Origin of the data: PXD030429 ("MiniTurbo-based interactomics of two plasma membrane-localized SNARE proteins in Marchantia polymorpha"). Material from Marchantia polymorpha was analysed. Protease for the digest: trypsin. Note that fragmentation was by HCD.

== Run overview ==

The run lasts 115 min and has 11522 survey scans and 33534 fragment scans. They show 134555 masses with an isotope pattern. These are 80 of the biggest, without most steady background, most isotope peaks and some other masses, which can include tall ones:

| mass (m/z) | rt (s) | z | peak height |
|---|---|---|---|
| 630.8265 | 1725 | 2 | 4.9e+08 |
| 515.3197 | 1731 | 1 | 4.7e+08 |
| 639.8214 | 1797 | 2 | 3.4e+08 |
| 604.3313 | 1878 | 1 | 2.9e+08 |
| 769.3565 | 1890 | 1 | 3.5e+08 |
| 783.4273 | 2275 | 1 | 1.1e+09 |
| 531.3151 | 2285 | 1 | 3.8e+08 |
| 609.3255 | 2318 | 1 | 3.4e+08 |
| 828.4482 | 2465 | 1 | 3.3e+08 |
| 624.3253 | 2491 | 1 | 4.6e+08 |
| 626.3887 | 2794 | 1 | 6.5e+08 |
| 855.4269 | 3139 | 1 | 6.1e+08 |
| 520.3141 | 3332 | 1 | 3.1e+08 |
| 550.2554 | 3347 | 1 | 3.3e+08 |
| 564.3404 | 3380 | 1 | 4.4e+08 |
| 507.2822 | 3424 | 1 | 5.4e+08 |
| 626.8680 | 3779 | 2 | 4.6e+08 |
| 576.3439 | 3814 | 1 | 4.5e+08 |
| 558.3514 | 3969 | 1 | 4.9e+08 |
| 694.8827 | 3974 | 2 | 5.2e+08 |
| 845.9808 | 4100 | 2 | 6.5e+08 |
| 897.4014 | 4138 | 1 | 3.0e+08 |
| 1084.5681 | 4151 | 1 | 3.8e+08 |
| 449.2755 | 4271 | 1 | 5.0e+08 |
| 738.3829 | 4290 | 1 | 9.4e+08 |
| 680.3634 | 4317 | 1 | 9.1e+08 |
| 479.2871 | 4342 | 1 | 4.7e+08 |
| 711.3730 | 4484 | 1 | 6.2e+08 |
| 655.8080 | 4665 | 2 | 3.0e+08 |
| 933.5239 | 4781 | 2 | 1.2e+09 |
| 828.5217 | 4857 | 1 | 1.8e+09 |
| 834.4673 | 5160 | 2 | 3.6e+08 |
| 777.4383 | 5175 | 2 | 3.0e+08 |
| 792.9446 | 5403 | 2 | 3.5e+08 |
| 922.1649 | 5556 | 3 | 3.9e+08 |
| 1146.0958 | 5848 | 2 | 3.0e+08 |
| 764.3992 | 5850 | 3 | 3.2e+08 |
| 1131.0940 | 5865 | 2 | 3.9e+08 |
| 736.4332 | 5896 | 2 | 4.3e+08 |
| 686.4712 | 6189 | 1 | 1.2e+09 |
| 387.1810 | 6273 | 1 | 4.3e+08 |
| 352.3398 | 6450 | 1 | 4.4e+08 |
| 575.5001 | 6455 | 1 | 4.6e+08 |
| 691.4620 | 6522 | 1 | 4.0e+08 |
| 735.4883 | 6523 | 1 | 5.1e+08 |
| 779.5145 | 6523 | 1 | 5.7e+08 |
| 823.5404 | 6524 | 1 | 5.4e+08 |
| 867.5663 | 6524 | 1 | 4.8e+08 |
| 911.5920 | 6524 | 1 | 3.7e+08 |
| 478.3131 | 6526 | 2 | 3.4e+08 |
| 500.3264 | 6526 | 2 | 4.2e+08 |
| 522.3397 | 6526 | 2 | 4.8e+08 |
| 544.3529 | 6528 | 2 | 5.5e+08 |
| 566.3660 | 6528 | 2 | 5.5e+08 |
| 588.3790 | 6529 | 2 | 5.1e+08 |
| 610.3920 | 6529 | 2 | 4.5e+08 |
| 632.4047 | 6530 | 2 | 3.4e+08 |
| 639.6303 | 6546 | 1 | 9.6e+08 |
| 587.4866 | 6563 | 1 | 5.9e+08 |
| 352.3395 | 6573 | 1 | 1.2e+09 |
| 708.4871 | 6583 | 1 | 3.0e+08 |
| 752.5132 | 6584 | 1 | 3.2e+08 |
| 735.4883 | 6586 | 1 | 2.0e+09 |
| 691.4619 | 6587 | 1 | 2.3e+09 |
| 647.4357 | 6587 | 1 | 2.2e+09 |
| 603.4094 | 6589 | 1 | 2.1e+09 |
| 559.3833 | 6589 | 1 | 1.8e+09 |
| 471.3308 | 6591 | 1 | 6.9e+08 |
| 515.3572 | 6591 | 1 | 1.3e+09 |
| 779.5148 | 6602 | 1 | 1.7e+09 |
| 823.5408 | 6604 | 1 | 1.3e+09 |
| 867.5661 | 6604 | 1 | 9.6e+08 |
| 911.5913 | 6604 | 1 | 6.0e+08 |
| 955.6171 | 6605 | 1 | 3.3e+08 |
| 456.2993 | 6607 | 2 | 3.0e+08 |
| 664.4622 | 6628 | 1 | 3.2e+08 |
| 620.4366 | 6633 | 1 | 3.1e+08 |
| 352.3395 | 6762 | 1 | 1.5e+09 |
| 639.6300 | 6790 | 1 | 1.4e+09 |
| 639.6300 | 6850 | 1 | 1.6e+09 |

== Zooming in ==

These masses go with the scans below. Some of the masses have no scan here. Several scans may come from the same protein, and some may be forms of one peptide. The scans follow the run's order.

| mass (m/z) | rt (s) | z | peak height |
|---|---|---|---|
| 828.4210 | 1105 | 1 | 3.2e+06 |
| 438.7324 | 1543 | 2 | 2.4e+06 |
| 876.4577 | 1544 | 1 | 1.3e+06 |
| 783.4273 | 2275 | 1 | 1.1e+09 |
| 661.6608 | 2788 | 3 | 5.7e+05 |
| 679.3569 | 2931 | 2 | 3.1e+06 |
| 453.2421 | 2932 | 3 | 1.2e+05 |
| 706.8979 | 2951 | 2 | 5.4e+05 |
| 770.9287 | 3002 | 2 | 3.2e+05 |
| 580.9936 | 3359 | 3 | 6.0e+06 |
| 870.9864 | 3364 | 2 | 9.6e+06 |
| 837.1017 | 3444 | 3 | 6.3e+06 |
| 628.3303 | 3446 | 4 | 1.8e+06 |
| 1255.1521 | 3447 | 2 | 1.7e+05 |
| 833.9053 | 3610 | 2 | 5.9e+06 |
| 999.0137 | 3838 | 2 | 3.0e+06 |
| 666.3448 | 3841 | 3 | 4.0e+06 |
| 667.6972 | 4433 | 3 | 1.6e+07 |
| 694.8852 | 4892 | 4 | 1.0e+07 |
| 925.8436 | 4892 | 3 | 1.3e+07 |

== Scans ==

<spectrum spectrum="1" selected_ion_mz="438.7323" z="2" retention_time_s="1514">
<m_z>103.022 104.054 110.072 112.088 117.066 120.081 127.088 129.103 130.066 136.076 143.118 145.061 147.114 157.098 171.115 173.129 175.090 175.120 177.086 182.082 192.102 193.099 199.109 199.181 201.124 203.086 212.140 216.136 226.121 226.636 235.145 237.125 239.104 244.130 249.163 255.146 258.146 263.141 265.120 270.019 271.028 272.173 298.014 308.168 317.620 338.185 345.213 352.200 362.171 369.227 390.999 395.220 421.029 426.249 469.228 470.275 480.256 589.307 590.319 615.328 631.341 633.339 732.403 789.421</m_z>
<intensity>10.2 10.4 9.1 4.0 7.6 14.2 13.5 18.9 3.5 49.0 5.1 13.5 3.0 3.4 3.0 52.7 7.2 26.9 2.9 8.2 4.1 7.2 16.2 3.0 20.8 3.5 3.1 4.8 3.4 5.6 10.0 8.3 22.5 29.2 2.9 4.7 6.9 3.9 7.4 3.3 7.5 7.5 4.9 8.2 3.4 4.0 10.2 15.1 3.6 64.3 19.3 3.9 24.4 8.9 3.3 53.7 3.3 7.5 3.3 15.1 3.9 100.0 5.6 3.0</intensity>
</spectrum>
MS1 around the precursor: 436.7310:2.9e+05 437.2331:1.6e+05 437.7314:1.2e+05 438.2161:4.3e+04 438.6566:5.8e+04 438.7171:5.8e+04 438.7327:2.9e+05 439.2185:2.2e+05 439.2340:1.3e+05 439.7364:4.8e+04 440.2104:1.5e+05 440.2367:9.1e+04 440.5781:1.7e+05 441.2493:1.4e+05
Possible peptides:
1) SGVYTPPR 99%
Source protein: BAT2 N-terminal domain-containing protein (AXG93_4291s1000, A0A176VQG3)
Peak labels: imm(R-NH3) (112.088); a2 (117.066); int GV-CO (129.103); imm(Y) (136.076); b2 (145.061); int GV (157.098); int TP-CO (171.115); y1 (175.120); int TP (199.109); a3 (216.136); b3-H2O (226.121); y4-H2O^2 (226.636); int VY-CO (235.145); int YT-CO (237.125); b3 (244.130); y2-NH3 (255.146); int VY (263.141); int YT (265.120); y2 (272.173); y5-H2O^2 (308.168); y3-NH3 (352.200); int YTP (362.171); y3 (369.227); y7^2 (395.220); y4 (470.275); y5-H2O (615.328); y5 (633.339); y6 (732.403)

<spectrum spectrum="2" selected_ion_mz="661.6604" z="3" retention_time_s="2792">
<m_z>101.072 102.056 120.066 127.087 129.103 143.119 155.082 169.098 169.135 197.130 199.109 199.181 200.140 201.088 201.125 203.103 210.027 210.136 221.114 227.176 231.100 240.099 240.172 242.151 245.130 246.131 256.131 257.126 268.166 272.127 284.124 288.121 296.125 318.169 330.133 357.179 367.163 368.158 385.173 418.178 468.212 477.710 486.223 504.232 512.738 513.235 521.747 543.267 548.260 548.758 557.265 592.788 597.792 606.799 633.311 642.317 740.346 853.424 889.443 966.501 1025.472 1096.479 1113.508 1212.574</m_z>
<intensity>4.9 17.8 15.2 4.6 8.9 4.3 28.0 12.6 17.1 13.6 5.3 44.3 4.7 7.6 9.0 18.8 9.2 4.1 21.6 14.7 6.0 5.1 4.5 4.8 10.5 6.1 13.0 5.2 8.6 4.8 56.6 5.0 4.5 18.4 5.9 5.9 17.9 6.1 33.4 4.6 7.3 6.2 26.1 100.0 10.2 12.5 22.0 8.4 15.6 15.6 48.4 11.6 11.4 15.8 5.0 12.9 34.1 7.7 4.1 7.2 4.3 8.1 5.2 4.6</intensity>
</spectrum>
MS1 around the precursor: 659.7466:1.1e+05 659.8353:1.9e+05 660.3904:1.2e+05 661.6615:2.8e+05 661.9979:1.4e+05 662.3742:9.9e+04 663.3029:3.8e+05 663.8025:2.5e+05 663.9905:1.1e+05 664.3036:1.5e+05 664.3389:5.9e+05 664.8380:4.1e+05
Possible peptides:
1) QQQKEAEEAAVAPVPGETT 99%
Source protein: BAT2 N-terminal domain-containing protein (AXG93_4291s1000, A0A176VQG3)
Peak labels: a1 (101.072); y1-H2O (102.056); y1 (120.066); int PG-CO (127.087); int PG (155.082); int AP (169.098); int PV-CO (169.135); int PV (197.130); int EA (201.088); y2-H2O (203.103); y2 (221.114); int ET (231.100); b2-NH3 (240.099); int AAV (242.151); b2 (257.126); int VAP (268.166); int EAA (272.127); int PGE (284.124); int GET (288.121); int EAE (330.133); b6^2 (357.179); b3-NH3 (368.158); int PGET (385.173); b8-NH3^2 (477.710); b8^2 (486.223); y5 (504.232); b9-H2O^2 (512.738); b9-NH3^2 (513.235); b9^2 (521.747); b10-H2O^2 (548.260); b10-NH3^2 (548.758); b10^2 (557.265); b11-H2O^2 (597.792); b11^2 (606.799); b12-H2O^2 (633.311); b5 (642.317); b9-NH3 (1025.472); b10-NH3 (1096.479); b10 (1113.508); b11 (1212.574)

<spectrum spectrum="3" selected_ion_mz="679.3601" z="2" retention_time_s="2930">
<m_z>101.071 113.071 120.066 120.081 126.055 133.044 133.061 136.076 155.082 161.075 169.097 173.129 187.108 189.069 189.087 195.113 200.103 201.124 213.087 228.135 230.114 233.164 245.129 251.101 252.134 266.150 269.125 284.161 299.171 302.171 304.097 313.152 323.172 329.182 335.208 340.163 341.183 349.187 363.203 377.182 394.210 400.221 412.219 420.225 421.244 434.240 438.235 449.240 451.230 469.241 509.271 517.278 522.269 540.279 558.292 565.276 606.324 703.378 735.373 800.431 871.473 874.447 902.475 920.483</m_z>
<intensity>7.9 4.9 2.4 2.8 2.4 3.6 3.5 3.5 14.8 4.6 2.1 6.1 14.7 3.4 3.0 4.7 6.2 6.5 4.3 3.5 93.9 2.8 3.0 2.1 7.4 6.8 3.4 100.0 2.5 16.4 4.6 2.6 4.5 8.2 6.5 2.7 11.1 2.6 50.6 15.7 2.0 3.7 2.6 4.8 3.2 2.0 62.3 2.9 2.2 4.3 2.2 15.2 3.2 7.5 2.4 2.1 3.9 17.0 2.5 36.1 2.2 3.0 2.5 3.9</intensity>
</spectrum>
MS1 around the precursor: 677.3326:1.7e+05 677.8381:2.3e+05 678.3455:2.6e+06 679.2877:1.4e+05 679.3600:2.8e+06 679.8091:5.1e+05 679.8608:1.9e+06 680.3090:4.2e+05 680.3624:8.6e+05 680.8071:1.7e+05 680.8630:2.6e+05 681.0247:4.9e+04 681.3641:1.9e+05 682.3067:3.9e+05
Possible peptides:
1) TVQASAPPPAPGPPA 99%
Source protein: BAT2 N-terminal domain-containing protein (AXG93_4291s1000, A0A176VQG3)
Peak labels: imm(Q) (101.071); int PG (155.082); y2-H2O (169.097); a2 (173.129); y2 (187.108); int PP (195.113); int QA (200.103); b2 (201.124); int VQ (228.135); int ASA (230.114); int PGP (252.134); y3-H2O (266.150); y3 (284.161); int VQA (299.171); y4-H2O (323.172); b3 (329.182); y4 (341.183); int PGPP (349.187); int APPP (363.203); b4 (400.221); int PPAPG (420.225); y5 (438.235); b5-H2O (469.241); y6 (509.271); int PPPAPG (517.278); b6-H2O (540.279); b6 (558.292); y7 (606.324); y8 (703.378); b8-NH3 (735.373); y9 (800.431); y10 (871.473); b10-H2O (902.475); b10 (920.483)

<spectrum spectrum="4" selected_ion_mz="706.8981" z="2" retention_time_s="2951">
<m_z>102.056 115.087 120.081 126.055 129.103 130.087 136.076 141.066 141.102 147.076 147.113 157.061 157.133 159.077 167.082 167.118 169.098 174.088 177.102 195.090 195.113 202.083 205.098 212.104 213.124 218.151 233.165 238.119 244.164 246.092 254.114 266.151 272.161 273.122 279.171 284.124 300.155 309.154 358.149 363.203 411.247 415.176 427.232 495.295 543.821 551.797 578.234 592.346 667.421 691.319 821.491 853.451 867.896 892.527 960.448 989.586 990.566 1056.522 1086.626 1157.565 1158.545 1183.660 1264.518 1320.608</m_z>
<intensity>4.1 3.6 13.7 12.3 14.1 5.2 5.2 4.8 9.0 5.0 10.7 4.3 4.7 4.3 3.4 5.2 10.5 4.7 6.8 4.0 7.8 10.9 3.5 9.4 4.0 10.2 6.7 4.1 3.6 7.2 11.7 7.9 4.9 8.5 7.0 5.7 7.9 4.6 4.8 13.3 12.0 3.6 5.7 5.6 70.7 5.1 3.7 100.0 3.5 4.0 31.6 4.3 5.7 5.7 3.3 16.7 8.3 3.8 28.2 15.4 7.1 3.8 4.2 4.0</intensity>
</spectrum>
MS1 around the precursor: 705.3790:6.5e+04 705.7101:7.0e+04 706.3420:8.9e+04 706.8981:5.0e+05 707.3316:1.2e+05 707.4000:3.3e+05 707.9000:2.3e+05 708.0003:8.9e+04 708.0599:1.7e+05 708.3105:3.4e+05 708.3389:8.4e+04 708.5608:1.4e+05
Possible peptides:
1) ASAPPPAPGPPAAIAK 99%
Source protein: BAT2 N-terminal domain-containing protein (AXG93_4291s1000, A0A176VQG3)
Peak labels: y1-H2O (129.103); y1-NH3 (130.087); b2-H2O (141.066); int AP-CO (141.102); y1 (147.113); b2 (159.077); int PP-CO (167.118); int AP (169.098); int PP (195.113); b3-H2O (212.104); y2 (218.151); int APP (266.151); b4-H2O (309.154); int APPP (363.203); y9^2 (411.247); y11^2 (495.295); y12^2 (543.821); y13^2 (592.346); y7 (667.421); y9 (821.491); y10 (892.527); y11 (989.586); y12 (1086.626)

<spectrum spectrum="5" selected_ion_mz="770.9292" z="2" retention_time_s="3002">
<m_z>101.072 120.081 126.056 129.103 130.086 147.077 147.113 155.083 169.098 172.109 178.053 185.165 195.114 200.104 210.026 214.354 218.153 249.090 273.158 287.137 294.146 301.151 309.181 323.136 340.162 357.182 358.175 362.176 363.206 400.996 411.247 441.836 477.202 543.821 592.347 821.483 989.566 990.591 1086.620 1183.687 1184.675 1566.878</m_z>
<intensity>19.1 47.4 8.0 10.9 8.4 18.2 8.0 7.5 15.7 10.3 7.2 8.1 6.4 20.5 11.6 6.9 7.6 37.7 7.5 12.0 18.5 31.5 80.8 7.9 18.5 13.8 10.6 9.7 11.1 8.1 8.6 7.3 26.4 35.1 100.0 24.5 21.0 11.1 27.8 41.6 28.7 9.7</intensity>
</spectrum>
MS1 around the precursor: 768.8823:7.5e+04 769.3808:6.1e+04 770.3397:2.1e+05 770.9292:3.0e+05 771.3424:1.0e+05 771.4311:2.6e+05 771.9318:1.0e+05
Relative to scan 4, this peptide measures about 128.06 Da heavier. Shared peaks include that scan's y1, y2, y9, y9^2, y11, y12, y12^2 and y13^2. Shifted by that mass: that scan's b2 to 287.137 (b3 here).
Possible peptides:
1) QASAPPPAPGPPAAIAK 99%
Source protein: BAT2 N-terminal domain-containing protein (AXG93_4291s1000, A0A176VQG3)
Peak labels: a1 (101.072); y1-H2O (129.103); y1-NH3 (130.086); y1 (147.113); int PG (155.083); int AP (169.098); a2 (172.109); int PP (195.114); b2 (200.104); y2 (218.153); b3 (287.137); b4-H2O (340.162); b4 (358.175); int APPP (363.206); y9^2 (411.247); y12^2 (543.821); y13^2 (592.347); y9 (821.483); y11 (989.566); y12 (1086.620); y13 (1183.687)

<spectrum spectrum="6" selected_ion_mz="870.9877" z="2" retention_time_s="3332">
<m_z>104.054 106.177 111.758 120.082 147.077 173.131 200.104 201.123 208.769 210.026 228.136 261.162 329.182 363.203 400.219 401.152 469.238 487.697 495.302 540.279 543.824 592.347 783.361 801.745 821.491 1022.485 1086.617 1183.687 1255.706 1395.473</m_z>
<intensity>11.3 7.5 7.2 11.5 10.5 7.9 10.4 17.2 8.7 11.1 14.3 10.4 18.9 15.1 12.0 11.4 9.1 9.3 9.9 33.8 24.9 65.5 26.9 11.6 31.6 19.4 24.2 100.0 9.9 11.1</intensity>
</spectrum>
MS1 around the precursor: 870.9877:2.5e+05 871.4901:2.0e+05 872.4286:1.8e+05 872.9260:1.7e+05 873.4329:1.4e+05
Against scan 5, this peptide measures about 200.12 Da heavier. Recurring here: scan 5's y9, y12, y12^2, y13 and y13^2. Moved by the same mass: that scan's b2 to 400.219 (b4 here).
Possible peptides:
1) TVQASAPPPAPGPPAAIAK 90%
Source protein: BAT2 N-terminal domain-containing protein (AXG93_4291s1000, A0A176VQG3)
Peak labels: a2 (173.131); int QA (200.104); b2 (201.123); int VQ (228.136); b3 (329.182); int APPP (363.203); b4 (400.219); b5-H2O (469.238); y11^2 (495.302); b6-H2O (540.279); y12^2 (543.824); y13^2 (592.347); y9 (821.491); y12 (1086.617); y13 (1183.687)

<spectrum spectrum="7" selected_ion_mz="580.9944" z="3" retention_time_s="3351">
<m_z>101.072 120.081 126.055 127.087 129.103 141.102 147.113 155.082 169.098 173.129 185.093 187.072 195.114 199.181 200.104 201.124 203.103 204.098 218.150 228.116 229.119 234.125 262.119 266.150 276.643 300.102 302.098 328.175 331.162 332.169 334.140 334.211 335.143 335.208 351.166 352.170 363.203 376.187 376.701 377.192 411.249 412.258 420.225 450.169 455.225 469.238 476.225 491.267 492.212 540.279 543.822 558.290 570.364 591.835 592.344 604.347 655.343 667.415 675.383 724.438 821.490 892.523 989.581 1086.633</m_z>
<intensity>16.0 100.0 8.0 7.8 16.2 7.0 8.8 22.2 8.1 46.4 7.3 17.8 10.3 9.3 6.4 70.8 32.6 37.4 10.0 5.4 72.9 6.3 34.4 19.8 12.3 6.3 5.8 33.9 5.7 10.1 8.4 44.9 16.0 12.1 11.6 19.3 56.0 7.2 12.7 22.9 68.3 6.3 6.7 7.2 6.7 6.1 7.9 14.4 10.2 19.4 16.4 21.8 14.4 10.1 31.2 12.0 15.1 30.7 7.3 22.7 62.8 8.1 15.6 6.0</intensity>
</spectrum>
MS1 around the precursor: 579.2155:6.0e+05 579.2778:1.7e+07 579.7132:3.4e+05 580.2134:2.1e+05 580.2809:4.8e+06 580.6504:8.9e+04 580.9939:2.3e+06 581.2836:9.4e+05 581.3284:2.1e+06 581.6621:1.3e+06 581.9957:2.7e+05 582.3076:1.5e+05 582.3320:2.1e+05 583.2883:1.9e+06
Same neutral mass as scan 6, at another charge and at about the same time. The peaks in common include scan 6's b2, y9, y12, y12^2 and y13^2.
Possible peptides:
1) TVQASAPPPAPGPPAAIAK 99%
Source protein: BAT2 N-terminal domain-containing protein (AXG93_4291s1000, A0A176VQG3)
Peak labels: imm(Q) (101.072); int PG-CO (127.087); y1-H2O (129.103); int AP-CO (141.102); y1 (147.113); int PG (155.082); int AP (169.098); a2 (173.129); int PP (195.114); int QA (200.104); b2 (201.124); y2 (218.150); int APP (266.150); y7^2 (334.211); int APPP (363.203); y9^2 (411.249); int PPAPG (420.225); b5-H2O (469.238); b6-H2O (540.279); y12^2 (543.822); b6 (558.290); y6 (570.364); y13^2 (592.344); b7 (655.343); y7 (667.415); y8 (724.438); y9 (821.490); y10 (892.523); y11 (989.581); y12 (1086.633)

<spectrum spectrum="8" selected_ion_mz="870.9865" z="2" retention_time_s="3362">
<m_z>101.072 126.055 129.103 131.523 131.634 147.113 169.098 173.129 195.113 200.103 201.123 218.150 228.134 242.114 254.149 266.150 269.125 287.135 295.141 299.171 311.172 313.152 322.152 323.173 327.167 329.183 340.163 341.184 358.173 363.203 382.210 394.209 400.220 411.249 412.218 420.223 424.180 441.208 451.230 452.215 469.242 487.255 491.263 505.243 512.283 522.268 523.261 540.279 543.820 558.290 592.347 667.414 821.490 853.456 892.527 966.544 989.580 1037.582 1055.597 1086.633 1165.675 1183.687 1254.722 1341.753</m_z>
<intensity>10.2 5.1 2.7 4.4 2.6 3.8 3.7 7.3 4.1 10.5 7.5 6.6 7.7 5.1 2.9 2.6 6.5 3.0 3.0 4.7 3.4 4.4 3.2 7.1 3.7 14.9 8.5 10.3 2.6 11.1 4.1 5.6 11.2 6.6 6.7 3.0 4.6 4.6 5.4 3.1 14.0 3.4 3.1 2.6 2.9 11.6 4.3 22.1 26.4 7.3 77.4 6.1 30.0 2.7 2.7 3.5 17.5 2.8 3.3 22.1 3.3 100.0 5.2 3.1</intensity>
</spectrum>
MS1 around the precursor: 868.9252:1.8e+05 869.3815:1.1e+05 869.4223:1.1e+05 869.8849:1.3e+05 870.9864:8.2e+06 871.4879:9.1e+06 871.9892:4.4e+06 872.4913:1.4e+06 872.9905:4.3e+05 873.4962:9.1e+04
Same precursor as scan 6. Shared peaks include scan 6's b2, b3, b4, y9, y12, y12^2, y13 and y13^2.
Possible peptides:
1) TVQASAPPPAPGPPAAIAK 99%
Source protein: BAT2 N-terminal domain-containing protein (AXG93_4291s1000, A0A176VQG3)
Peak labels: imm(Q) (101.072); y1-H2O (129.103); y1 (147.113); int AP (169.098); a2 (173.129); int PP (195.113); int QA (200.103); b2 (201.123); y2 (218.150); int VQ (228.134); int APP (266.150); int QAS-H2O (269.125); int QAS (287.135); int VQA (299.171); b3-H2O (311.172); int PAPG (323.173); int ASAP (327.167); b3 (329.183); int QASA (358.173); int APPP (363.203); b4-H2O (382.210); b4 (400.220); y9^2 (411.249); int PPAPG (420.223); b5-H2O (469.242); b5 (487.255); int PGPPAA (491.263); b6-H2O (540.279); y12^2 (543.820); b6 (558.290); y13^2 (592.347); y7 (667.414); y9 (821.490); y10 (892.527); y11 (989.580); y12 (1086.633); y13 (1183.687); y14 (1254.722); y15 (1341.753)

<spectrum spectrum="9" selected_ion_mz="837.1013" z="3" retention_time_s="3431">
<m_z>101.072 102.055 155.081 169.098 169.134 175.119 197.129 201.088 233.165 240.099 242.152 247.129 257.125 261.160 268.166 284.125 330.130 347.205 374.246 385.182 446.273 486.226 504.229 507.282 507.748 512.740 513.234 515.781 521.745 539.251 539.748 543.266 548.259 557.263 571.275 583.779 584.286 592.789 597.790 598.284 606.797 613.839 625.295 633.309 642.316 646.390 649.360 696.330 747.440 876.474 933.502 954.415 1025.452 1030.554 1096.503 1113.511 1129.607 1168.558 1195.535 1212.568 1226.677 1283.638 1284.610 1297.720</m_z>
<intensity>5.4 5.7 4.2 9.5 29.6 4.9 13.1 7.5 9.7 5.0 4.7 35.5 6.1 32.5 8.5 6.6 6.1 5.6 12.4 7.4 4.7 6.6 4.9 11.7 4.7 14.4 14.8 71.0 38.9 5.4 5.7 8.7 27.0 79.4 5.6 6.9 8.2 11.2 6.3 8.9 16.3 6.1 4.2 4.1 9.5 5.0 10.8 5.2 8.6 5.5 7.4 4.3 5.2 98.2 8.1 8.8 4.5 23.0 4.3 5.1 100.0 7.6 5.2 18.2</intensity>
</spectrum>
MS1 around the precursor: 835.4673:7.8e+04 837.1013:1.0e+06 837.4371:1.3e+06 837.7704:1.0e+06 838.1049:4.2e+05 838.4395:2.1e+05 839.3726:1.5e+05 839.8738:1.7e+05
Relative to scan 2, this peptide measures about 526.32 Da heavier. Shared peaks include scan 2's b2, b5, b8^2, b9^2, b10, b10^2 and b11^2. Shifted by that mass: that scan's y1 to 646.390 (y6 here), y2 to 747.440 (y7 here), y5 to 1030.554 (y10 here).
Possible peptides:
1) QQQKEAEEAAVAPVPGETTVVTAR 99%
Source protein: BAT2 N-terminal domain-containing protein (AXG93_4291s1000, A0A176VQG3)
Peak labels: a1 (101.072); imm(E) (102.055); int PG (155.081); int AP (169.098); int PV-CO (169.134); y1 (175.119); int PV (197.129); int EA (201.088); b2-NH3 (240.099); int AAV (242.152); b2 (257.125); int VAP (268.166); int PGE (284.125); int EAE (330.130); y3 (347.205); b3 (385.182); y4 (446.273); b8^2 (486.226); b9-H2O^2 (512.740); b9-NH3^2 (513.234); y10^2 (515.781); b9^2 (521.745); b10-H2O^2 (548.259); b10^2 (557.263); b11-H2O^2 (597.790); b11-NH3^2 (598.284); b11^2 (606.797); y12^2 (613.839); b5-NH3 (625.295); b12-H2O^2 (633.309); b5 (642.316); y6 (646.390); y13^2 (649.360); b6-NH3 (696.330); y7 (747.440); y8 (876.474); y9 (933.502); b8-NH3 (954.415); b9-NH3 (1025.452); y10 (1030.554); b10 (1113.511); y12 (1226.677); y13 (1297.720)

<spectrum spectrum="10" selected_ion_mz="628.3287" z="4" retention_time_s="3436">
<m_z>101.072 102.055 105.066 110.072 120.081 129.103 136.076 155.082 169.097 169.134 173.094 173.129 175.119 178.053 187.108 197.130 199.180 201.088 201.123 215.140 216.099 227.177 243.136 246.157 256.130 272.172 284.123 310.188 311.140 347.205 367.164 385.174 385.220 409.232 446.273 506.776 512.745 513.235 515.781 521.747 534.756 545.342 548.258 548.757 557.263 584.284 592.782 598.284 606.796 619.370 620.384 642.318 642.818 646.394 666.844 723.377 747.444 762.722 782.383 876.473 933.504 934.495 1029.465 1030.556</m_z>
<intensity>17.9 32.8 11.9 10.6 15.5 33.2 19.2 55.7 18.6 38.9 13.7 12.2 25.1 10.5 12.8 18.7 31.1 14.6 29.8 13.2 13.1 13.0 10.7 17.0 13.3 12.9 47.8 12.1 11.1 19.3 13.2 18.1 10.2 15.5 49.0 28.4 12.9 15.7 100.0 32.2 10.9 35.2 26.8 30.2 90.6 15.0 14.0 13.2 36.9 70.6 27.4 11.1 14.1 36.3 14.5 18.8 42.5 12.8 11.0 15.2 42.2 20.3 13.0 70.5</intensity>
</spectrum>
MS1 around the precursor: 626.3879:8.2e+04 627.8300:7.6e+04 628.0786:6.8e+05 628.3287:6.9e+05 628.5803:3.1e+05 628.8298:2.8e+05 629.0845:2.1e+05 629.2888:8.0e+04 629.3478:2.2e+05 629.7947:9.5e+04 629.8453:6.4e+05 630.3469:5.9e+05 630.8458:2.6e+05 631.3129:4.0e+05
Possible peptides:
1) QQQKEAEEAAVAPVPGETTVVTAR as its M+1 isotope 99%
Source protein: BAT2 N-terminal domain-containing protein (AXG93_4291s1000, A0A176VQG3)
Peak labels: a1 (101.072); imm(E) (102.055); int PG (155.082); int AP (169.097); int PV-CO (169.134); int TA (173.094); int TV-CO (173.129); y1 (175.119); int PV (197.130); int EA (201.088); int TV (201.123); y2 (246.157); int PGE (284.123); y3 (347.205); int PGET (385.174); int QQK (385.220); y4 (446.273); y10-H2O^2 (506.776); b9-H2O^2 (512.745); b9-NH3^2 (513.235); y10^2 (515.781); b9^2 (521.747); y5 (545.342); b10-H2O^2 (548.258); b10-H2O^2 M+1 (548.757); b10^2 (557.263); b11-NH3^2 (598.284); b11^2 (606.796); b5 (642.318); y6 (646.394); y7 (747.444); y8 (876.473); y9 (933.504); y19^2 (934.495); y10 (1030.556)

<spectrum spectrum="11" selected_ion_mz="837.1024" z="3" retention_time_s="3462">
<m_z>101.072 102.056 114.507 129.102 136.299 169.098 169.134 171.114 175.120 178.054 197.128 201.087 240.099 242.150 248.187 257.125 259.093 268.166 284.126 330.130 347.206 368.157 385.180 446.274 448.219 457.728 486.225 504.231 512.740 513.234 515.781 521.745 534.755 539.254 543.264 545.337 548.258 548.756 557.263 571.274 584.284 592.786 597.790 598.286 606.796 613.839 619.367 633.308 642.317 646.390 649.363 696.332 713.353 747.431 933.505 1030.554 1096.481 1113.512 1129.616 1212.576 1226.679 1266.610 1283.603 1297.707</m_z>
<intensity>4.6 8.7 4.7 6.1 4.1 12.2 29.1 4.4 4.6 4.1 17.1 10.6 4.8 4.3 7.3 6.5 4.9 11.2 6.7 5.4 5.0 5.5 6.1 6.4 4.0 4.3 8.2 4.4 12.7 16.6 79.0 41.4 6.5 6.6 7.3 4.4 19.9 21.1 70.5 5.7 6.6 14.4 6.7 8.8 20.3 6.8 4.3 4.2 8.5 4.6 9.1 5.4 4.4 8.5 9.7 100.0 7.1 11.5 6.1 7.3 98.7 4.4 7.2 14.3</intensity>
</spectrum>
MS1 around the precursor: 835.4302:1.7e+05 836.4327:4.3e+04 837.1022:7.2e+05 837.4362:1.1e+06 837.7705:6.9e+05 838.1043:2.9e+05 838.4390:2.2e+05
Same precursor as scan 9. Recurring here: scan 9's y7, y9, y10, y10^2, y12, y12^2, y13 and y13^2.
Possible peptides:
1) QQQKEAEEAAVAPVPGETTVVTAR 99%
Source protein: BAT2 N-terminal domain-containing protein (AXG93_4291s1000, A0A176VQG3)
Peak labels: a1 (101.072); imm(E) (102.056); int AP (169.098); int PV-CO (169.134); int AV (171.114); y1 (175.120); int PV (197.128); int EA (201.087); b2-NH3 (240.099); int AAV (242.150); b2 (257.125); int EE (259.093); int VAP (268.166); int PGE (284.126); int EAE (330.130); y3 (347.206); b3-NH3 (368.157); b3 (385.180); y4 (446.274); b8^2 (486.225); b9-H2O^2 (512.740); b9-NH3^2 (513.234); y10^2 (515.781); b9^2 (521.745); y5 (545.337); b10-H2O^2 (548.258); b10-NH3^2 (548.756); b10^2 (557.263); b11-H2O^2 (597.790); b11-NH3^2 (598.286); b11^2 (606.796); y12^2 (613.839); b12-H2O^2 (633.308); b5 (642.317); y6 (646.390); y13^2 (649.363); b6-NH3 (696.332); b6 (713.353); y7 (747.431); y9 (933.505); y10 (1030.554); b10-NH3 (1096.481); b10 (1113.512); y11 (1129.616); b11 (1212.576); y12 (1226.679); b12-NH3 (1266.610); b12 (1283.603); y13 (1297.707)

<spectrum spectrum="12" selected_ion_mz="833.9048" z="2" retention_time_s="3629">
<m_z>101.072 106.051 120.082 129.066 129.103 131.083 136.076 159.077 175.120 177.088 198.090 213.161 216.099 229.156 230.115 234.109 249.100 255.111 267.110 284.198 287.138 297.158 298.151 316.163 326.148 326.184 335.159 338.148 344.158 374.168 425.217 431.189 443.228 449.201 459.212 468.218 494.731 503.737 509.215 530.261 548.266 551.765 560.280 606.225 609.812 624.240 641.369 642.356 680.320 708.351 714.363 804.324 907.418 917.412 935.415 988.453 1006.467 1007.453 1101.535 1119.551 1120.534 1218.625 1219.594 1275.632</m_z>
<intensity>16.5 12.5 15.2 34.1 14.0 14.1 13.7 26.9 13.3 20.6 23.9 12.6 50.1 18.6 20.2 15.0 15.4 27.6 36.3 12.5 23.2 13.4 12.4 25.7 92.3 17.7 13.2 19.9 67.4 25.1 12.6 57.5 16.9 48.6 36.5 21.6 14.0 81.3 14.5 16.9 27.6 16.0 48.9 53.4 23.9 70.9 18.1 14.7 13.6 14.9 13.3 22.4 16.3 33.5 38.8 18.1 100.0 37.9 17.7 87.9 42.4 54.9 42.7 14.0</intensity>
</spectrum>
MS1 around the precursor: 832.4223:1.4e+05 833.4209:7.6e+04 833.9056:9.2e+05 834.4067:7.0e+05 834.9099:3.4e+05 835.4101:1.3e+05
Possible peptides:
1) EHAGNDPTIALVGGTGAS 99%
Source protein: BAT2 N-terminal domain-containing protein (AXG93_4291s1000, A0A176VQG3)
Peak labels: int AG-CO (101.072); y1 (106.051); int AG (129.066); y2-H2O (159.077); y2 (177.088); int LV (213.161); y3-H2O (216.099); int TGA (230.115); y3 (234.109); b2-H2O (249.100); b2 (267.110); int ALV (284.198); int GTGA (287.138); y4 (335.159); b3 (338.148); y5-H2O (374.168); y6-H2O (431.189); y6 (449.201); b9-H2O^2 (459.212); b9^2 (468.218); b10-H2O^2 (494.731); b10^2 (503.737); b5 (509.215); y7-H2O (530.261); y7 (548.266); b11-NH3^2 (551.765); b11^2 (560.280); b6-H2O (606.225); b12^2 (609.812); b6 (624.240); b15-H2O^2 (708.351); b8-H2O (804.324); b9-H2O (917.412); b10-H2O (988.453); b10 (1006.467); b11-H2O (1101.535); b11 (1119.551); b12 (1218.625); b13 (1275.632)

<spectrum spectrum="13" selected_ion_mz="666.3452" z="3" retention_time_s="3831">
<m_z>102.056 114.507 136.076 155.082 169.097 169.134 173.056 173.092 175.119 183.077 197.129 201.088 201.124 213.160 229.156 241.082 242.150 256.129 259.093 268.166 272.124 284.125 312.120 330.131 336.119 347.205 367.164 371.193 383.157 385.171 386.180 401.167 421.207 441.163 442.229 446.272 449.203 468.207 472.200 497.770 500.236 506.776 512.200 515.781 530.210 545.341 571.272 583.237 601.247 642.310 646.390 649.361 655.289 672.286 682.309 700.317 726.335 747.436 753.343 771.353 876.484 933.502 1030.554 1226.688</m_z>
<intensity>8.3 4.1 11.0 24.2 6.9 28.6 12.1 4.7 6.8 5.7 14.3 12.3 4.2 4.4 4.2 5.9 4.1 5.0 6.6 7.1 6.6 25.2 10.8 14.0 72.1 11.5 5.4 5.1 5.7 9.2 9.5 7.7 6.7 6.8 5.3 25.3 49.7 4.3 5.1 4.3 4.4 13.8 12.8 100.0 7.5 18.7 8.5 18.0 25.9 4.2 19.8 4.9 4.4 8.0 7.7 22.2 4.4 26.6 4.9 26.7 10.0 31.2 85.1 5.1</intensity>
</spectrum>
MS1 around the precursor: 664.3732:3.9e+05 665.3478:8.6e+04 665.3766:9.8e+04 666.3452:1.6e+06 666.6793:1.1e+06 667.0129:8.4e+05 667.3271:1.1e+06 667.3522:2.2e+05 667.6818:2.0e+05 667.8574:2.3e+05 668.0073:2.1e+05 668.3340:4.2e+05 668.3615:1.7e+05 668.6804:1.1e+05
Against scan 9, this peptide measures about 512.27 Da lighter. Recurring here: that scan's y6, y7, y8, y9, y10, y10^2, y12 and y13^2. Moved by the same mass: that scan's b10 to 601.247 (b6 here).
Possible peptides:
1) EAEEAAVAPVPGETTVVTAR 99%
Source protein: BAT2 N-terminal domain-containing protein (AXG93_4291s1000, A0A176VQG3)
Peak labels: a1 (102.056); int PG (155.082); int AP (169.097); int PV-CO (169.134); a2 (173.092); y1 (175.119); b2-H2O (183.077); int PV (197.129); b2 (201.088); int TV (201.124); int EE-H2O (241.082); int AAV (242.150); int EE (259.093); int VAP (268.166); int EAA (272.124); int PGE (284.125); b3-H2O (312.120); b3 (330.131); y3 (347.205); int EAAV (371.193); int PGET (385.171); int AEEA (401.167); b4-H2O (441.163); y4 (446.272); y10-H2O^2 (506.776); b5-H2O (512.200); y10^2 (515.781); b5 (530.210); y5 (545.341); b6-H2O (583.237); b6 (601.247); y6 (646.390); y13^2 (649.361); b7-H2O (682.309); b7 (700.317); y7 (747.436); b8-H2O (753.343); b8 (771.353); y8 (876.484); y9 (933.502); y10 (1030.554); y12 (1226.688)

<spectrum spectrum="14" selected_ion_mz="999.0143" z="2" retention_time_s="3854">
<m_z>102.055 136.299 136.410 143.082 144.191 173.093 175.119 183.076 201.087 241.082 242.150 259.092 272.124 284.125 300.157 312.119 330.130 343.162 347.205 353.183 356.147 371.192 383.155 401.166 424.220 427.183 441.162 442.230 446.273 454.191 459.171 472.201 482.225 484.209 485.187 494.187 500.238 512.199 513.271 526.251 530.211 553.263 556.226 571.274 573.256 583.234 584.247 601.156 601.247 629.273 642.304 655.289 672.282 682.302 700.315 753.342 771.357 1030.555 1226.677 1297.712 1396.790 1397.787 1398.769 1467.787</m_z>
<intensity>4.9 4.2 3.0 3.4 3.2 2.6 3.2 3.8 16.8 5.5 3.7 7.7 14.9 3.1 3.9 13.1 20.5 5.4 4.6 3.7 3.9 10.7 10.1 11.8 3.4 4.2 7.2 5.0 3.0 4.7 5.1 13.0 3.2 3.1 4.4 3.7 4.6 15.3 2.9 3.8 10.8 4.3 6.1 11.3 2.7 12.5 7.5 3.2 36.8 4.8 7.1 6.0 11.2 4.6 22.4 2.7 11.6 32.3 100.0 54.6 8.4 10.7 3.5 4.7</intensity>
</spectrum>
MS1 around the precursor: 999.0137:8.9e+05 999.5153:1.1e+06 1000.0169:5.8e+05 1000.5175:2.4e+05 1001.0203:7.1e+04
Same neutral mass as scan 13, in a different charge state and at about the same time. Recurring here: scan 13's b6, b7, b8, y1, y3, y4, y10 and y12.
Possible peptides:
1) EAEEAAVAPVPGETTVVTAR 99%
Source protein: BAT2 N-terminal domain-containing protein (AXG93_4291s1000, A0A176VQG3)
Peak labels: a1 (102.055); int AA (143.082); a2 (173.093); y1 (175.119); b2-H2O (183.076); b2 (201.087); int EE-H2O (241.082); int AAV (242.150); int EE (259.092); int EAA (272.124); int PGE (284.125); b3-H2O (312.119); b3 (330.130); y3 (347.205); int EAAV (371.192); int AEEA (401.166); b4-H2O (441.162); y4 (446.273); b4 (459.171); b5-H2O (512.199); b5 (530.211); a6 (573.256); b6-H2O (583.234); b6 (601.247); b7-H2O (682.302); b7 (700.315); b8-H2O (753.342); b8 (771.357); y10 (1030.555); y12 (1226.677); y13 (1297.712); y14 (1396.790); y14 M+1 (1397.787)

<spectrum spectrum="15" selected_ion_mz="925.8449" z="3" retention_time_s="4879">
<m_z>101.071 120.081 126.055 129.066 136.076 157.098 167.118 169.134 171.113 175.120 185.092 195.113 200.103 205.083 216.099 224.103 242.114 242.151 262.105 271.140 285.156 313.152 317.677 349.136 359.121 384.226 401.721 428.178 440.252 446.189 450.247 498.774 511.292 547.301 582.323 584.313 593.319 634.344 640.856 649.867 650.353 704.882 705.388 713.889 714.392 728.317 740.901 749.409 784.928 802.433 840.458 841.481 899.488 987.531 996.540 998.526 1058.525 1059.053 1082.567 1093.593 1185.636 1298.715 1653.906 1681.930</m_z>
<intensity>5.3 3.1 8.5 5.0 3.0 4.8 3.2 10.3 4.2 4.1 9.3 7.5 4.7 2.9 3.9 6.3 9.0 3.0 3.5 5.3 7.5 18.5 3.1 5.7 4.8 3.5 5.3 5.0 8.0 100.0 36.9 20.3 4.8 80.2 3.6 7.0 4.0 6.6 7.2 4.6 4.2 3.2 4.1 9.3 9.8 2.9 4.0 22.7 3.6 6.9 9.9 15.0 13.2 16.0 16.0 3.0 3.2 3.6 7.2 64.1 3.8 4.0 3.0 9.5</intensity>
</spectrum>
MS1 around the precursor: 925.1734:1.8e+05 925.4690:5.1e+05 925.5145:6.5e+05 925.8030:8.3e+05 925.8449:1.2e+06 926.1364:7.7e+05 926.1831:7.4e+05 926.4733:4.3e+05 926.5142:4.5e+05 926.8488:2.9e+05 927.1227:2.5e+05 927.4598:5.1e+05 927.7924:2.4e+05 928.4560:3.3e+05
Possible peptides:
1) AVVLRGEDFPTLQAALPPPPAPPQHR as its M+1 isotope 99%
Source protein: BAT2 N-terminal domain-containing protein (AXG93_4291s1000, A0A176VQG3)
Peak labels: imm(Q) (101.071); imm(F) (120.081); int PP-CO (167.118); b2 (171.113); y1 (175.120); int PP (195.113); int QA (200.103); int LQ (242.151); int QAA (271.140); y5^2 (317.677); int LQAA (384.226); y7^2 (401.721); int PTLQ (440.252); y8^2 (450.247); y9^2 (498.774); int PTLQA (511.292); y10^2 (547.301); int PTLQAA (582.323); b11-H2O^2 (584.313); b11^2 (593.319); y5 (634.344); b12-H2O^2 (640.856); b12^2 (649.867); b13-H2O^2 (704.882); y6 (705.388); b13^2 (713.889); b13^2 M+1 (714.392); b14-NH3^2 (740.901); b14^2 (749.409); b15^2 (784.928); y7 (802.433); b8 (840.458); y8 (899.488); b9 (987.531); y9 (996.540); y10 (1093.593); b11 (1185.636); b12 (1298.715); b16 (1681.930)

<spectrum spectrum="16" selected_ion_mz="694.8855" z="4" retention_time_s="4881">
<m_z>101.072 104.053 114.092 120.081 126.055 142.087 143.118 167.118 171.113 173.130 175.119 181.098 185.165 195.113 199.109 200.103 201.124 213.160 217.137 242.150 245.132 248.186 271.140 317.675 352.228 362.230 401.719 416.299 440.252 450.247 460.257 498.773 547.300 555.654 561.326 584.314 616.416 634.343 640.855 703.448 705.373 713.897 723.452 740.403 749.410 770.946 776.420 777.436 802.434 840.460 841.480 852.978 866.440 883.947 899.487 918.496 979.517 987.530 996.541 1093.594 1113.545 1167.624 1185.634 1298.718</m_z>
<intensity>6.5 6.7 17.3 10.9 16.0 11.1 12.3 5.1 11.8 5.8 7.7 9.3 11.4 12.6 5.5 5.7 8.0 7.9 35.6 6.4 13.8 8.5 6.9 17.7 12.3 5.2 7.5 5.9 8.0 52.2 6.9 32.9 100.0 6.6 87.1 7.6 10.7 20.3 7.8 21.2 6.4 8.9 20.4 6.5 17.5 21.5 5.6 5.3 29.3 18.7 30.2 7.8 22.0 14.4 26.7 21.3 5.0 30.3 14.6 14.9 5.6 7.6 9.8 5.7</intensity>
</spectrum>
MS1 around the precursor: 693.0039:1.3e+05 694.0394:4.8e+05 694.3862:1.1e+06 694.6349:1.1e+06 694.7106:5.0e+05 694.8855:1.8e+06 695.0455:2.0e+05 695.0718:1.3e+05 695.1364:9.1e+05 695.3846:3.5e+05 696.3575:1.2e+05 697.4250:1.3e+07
Possible peptides:
1) AVVLRGEDFPTLQAALPPPPAPPQHR as its M+2 isotope 99%
Source protein: BAT2 N-terminal domain-containing protein (AXG93_4291s1000, A0A176VQG3)
Peak labels: imm(Q) (101.072); imm(F) (120.081); a2 (143.118); int PP-CO (167.118); b2 (171.113); y1 (175.119); int PT-H2O (181.098); int VL-CO (185.165); int PP (195.113); int PT (199.109); int QA (200.103); int VL (213.160); int LQ (242.150); int QAA (271.140); y5^2 (317.675); y7^2 (401.719); int PTLQ (440.252); y8^2 (450.247); int PPPPA (460.257); y9^2 (498.773); y10^2 (547.300); b11-H2O^2 (584.314); y5 (634.343); b12-H2O^2 (640.855); b13^2 (713.897); b14-H2O^2 (740.403); b14^2 (749.410); b15-NH3^2 (776.420); y7 (802.434); b8 (840.460); y8 (899.487); y9-NH3 (979.517); b9 (987.530); y9 (996.541); y10 (1093.594); b11-H2O (1167.624); b11 (1185.634); b12 (1298.718)

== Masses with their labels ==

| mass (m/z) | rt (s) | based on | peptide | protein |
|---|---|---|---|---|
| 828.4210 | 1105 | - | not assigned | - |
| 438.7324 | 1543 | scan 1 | SGVYTPPR | BAT2 N-terminal domain-containing protein (A0A176VQG3) |
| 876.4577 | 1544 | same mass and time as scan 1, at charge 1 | SGVYTPPR | BAT2 N-terminal domain-containing protein (A0A176VQG3) |
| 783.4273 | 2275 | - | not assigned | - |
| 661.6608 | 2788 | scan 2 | QQQKEAEEAAVAPVPGETT | BAT2 N-terminal domain-containing protein (A0A176VQG3) |
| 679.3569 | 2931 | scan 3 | TVQASAPPPAPGPPA | BAT2 N-terminal domain-containing protein (A0A176VQG3) |
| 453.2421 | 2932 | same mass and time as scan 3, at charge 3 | TVQASAPPPAPGPPA | BAT2 N-terminal domain-containing protein (A0A176VQG3) |
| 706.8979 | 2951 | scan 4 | ASAPPPAPGPPAAIAK | BAT2 N-terminal domain-containing protein (A0A176VQG3) |
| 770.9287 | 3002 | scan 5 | QASAPPPAPGPPAAIAK | BAT2 N-terminal domain-containing protein (A0A176VQG3) |
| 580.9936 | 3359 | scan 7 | TVQASAPPPAPGPPAAIAK | BAT2 N-terminal domain-containing protein (A0A176VQG3) |
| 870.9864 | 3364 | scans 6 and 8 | TVQASAPPPAPGPPAAIAK | BAT2 N-terminal domain-containing protein (A0A176VQG3) |
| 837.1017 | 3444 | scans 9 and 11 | QQQKEAEEAAVAPVPGETTVVTAR | BAT2 N-terminal domain-containing protein (A0A176VQG3) |
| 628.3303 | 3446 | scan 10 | QQQKEAEEAAVAPVPGETTVVTAR as its M+1 isotope | BAT2 N-terminal domain-containing protein (A0A176VQG3) |
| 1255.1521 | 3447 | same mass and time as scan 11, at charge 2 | QQQKEAEEAAVAPVPGETTVVTAR | BAT2 N-terminal domain-containing protein (A0A176VQG3) |
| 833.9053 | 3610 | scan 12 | EHAGNDPTIALVGGTGAS | BAT2 N-terminal domain-containing protein (A0A176VQG3) |
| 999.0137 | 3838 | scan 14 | EAEEAAVAPVPGETTVVTAR | BAT2 N-terminal domain-containing protein (A0A176VQG3) |
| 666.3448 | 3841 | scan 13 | EAEEAAVAPVPGETTVVTAR | BAT2 N-terminal domain-containing protein (A0A176VQG3) |
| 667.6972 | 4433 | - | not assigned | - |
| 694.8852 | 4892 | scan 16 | AVVLRGEDFPTLQAALPPPPAPPQHR as its M+2 isotope | BAT2 N-terminal domain-containing protein (A0A176VQG3) |
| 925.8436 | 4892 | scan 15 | AVVLRGEDFPTLQAALPPPPAPPQHR as its M+1 isotope | BAT2 N-terminal domain-containing protein (A0A176VQG3) |

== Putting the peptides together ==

- Scans 1, 2, 3, 4, 5, 6, 7, 8, 9, 10, 11, 12, 13, 14, 15 and 16: 10 peptides of BAT2 N-terminal domain-containing protein (AXG93_4291s1000, A0A176VQG3). These scans cover residues 140-157, 162-185, 234-241 and 244-288 of its 2921 residues.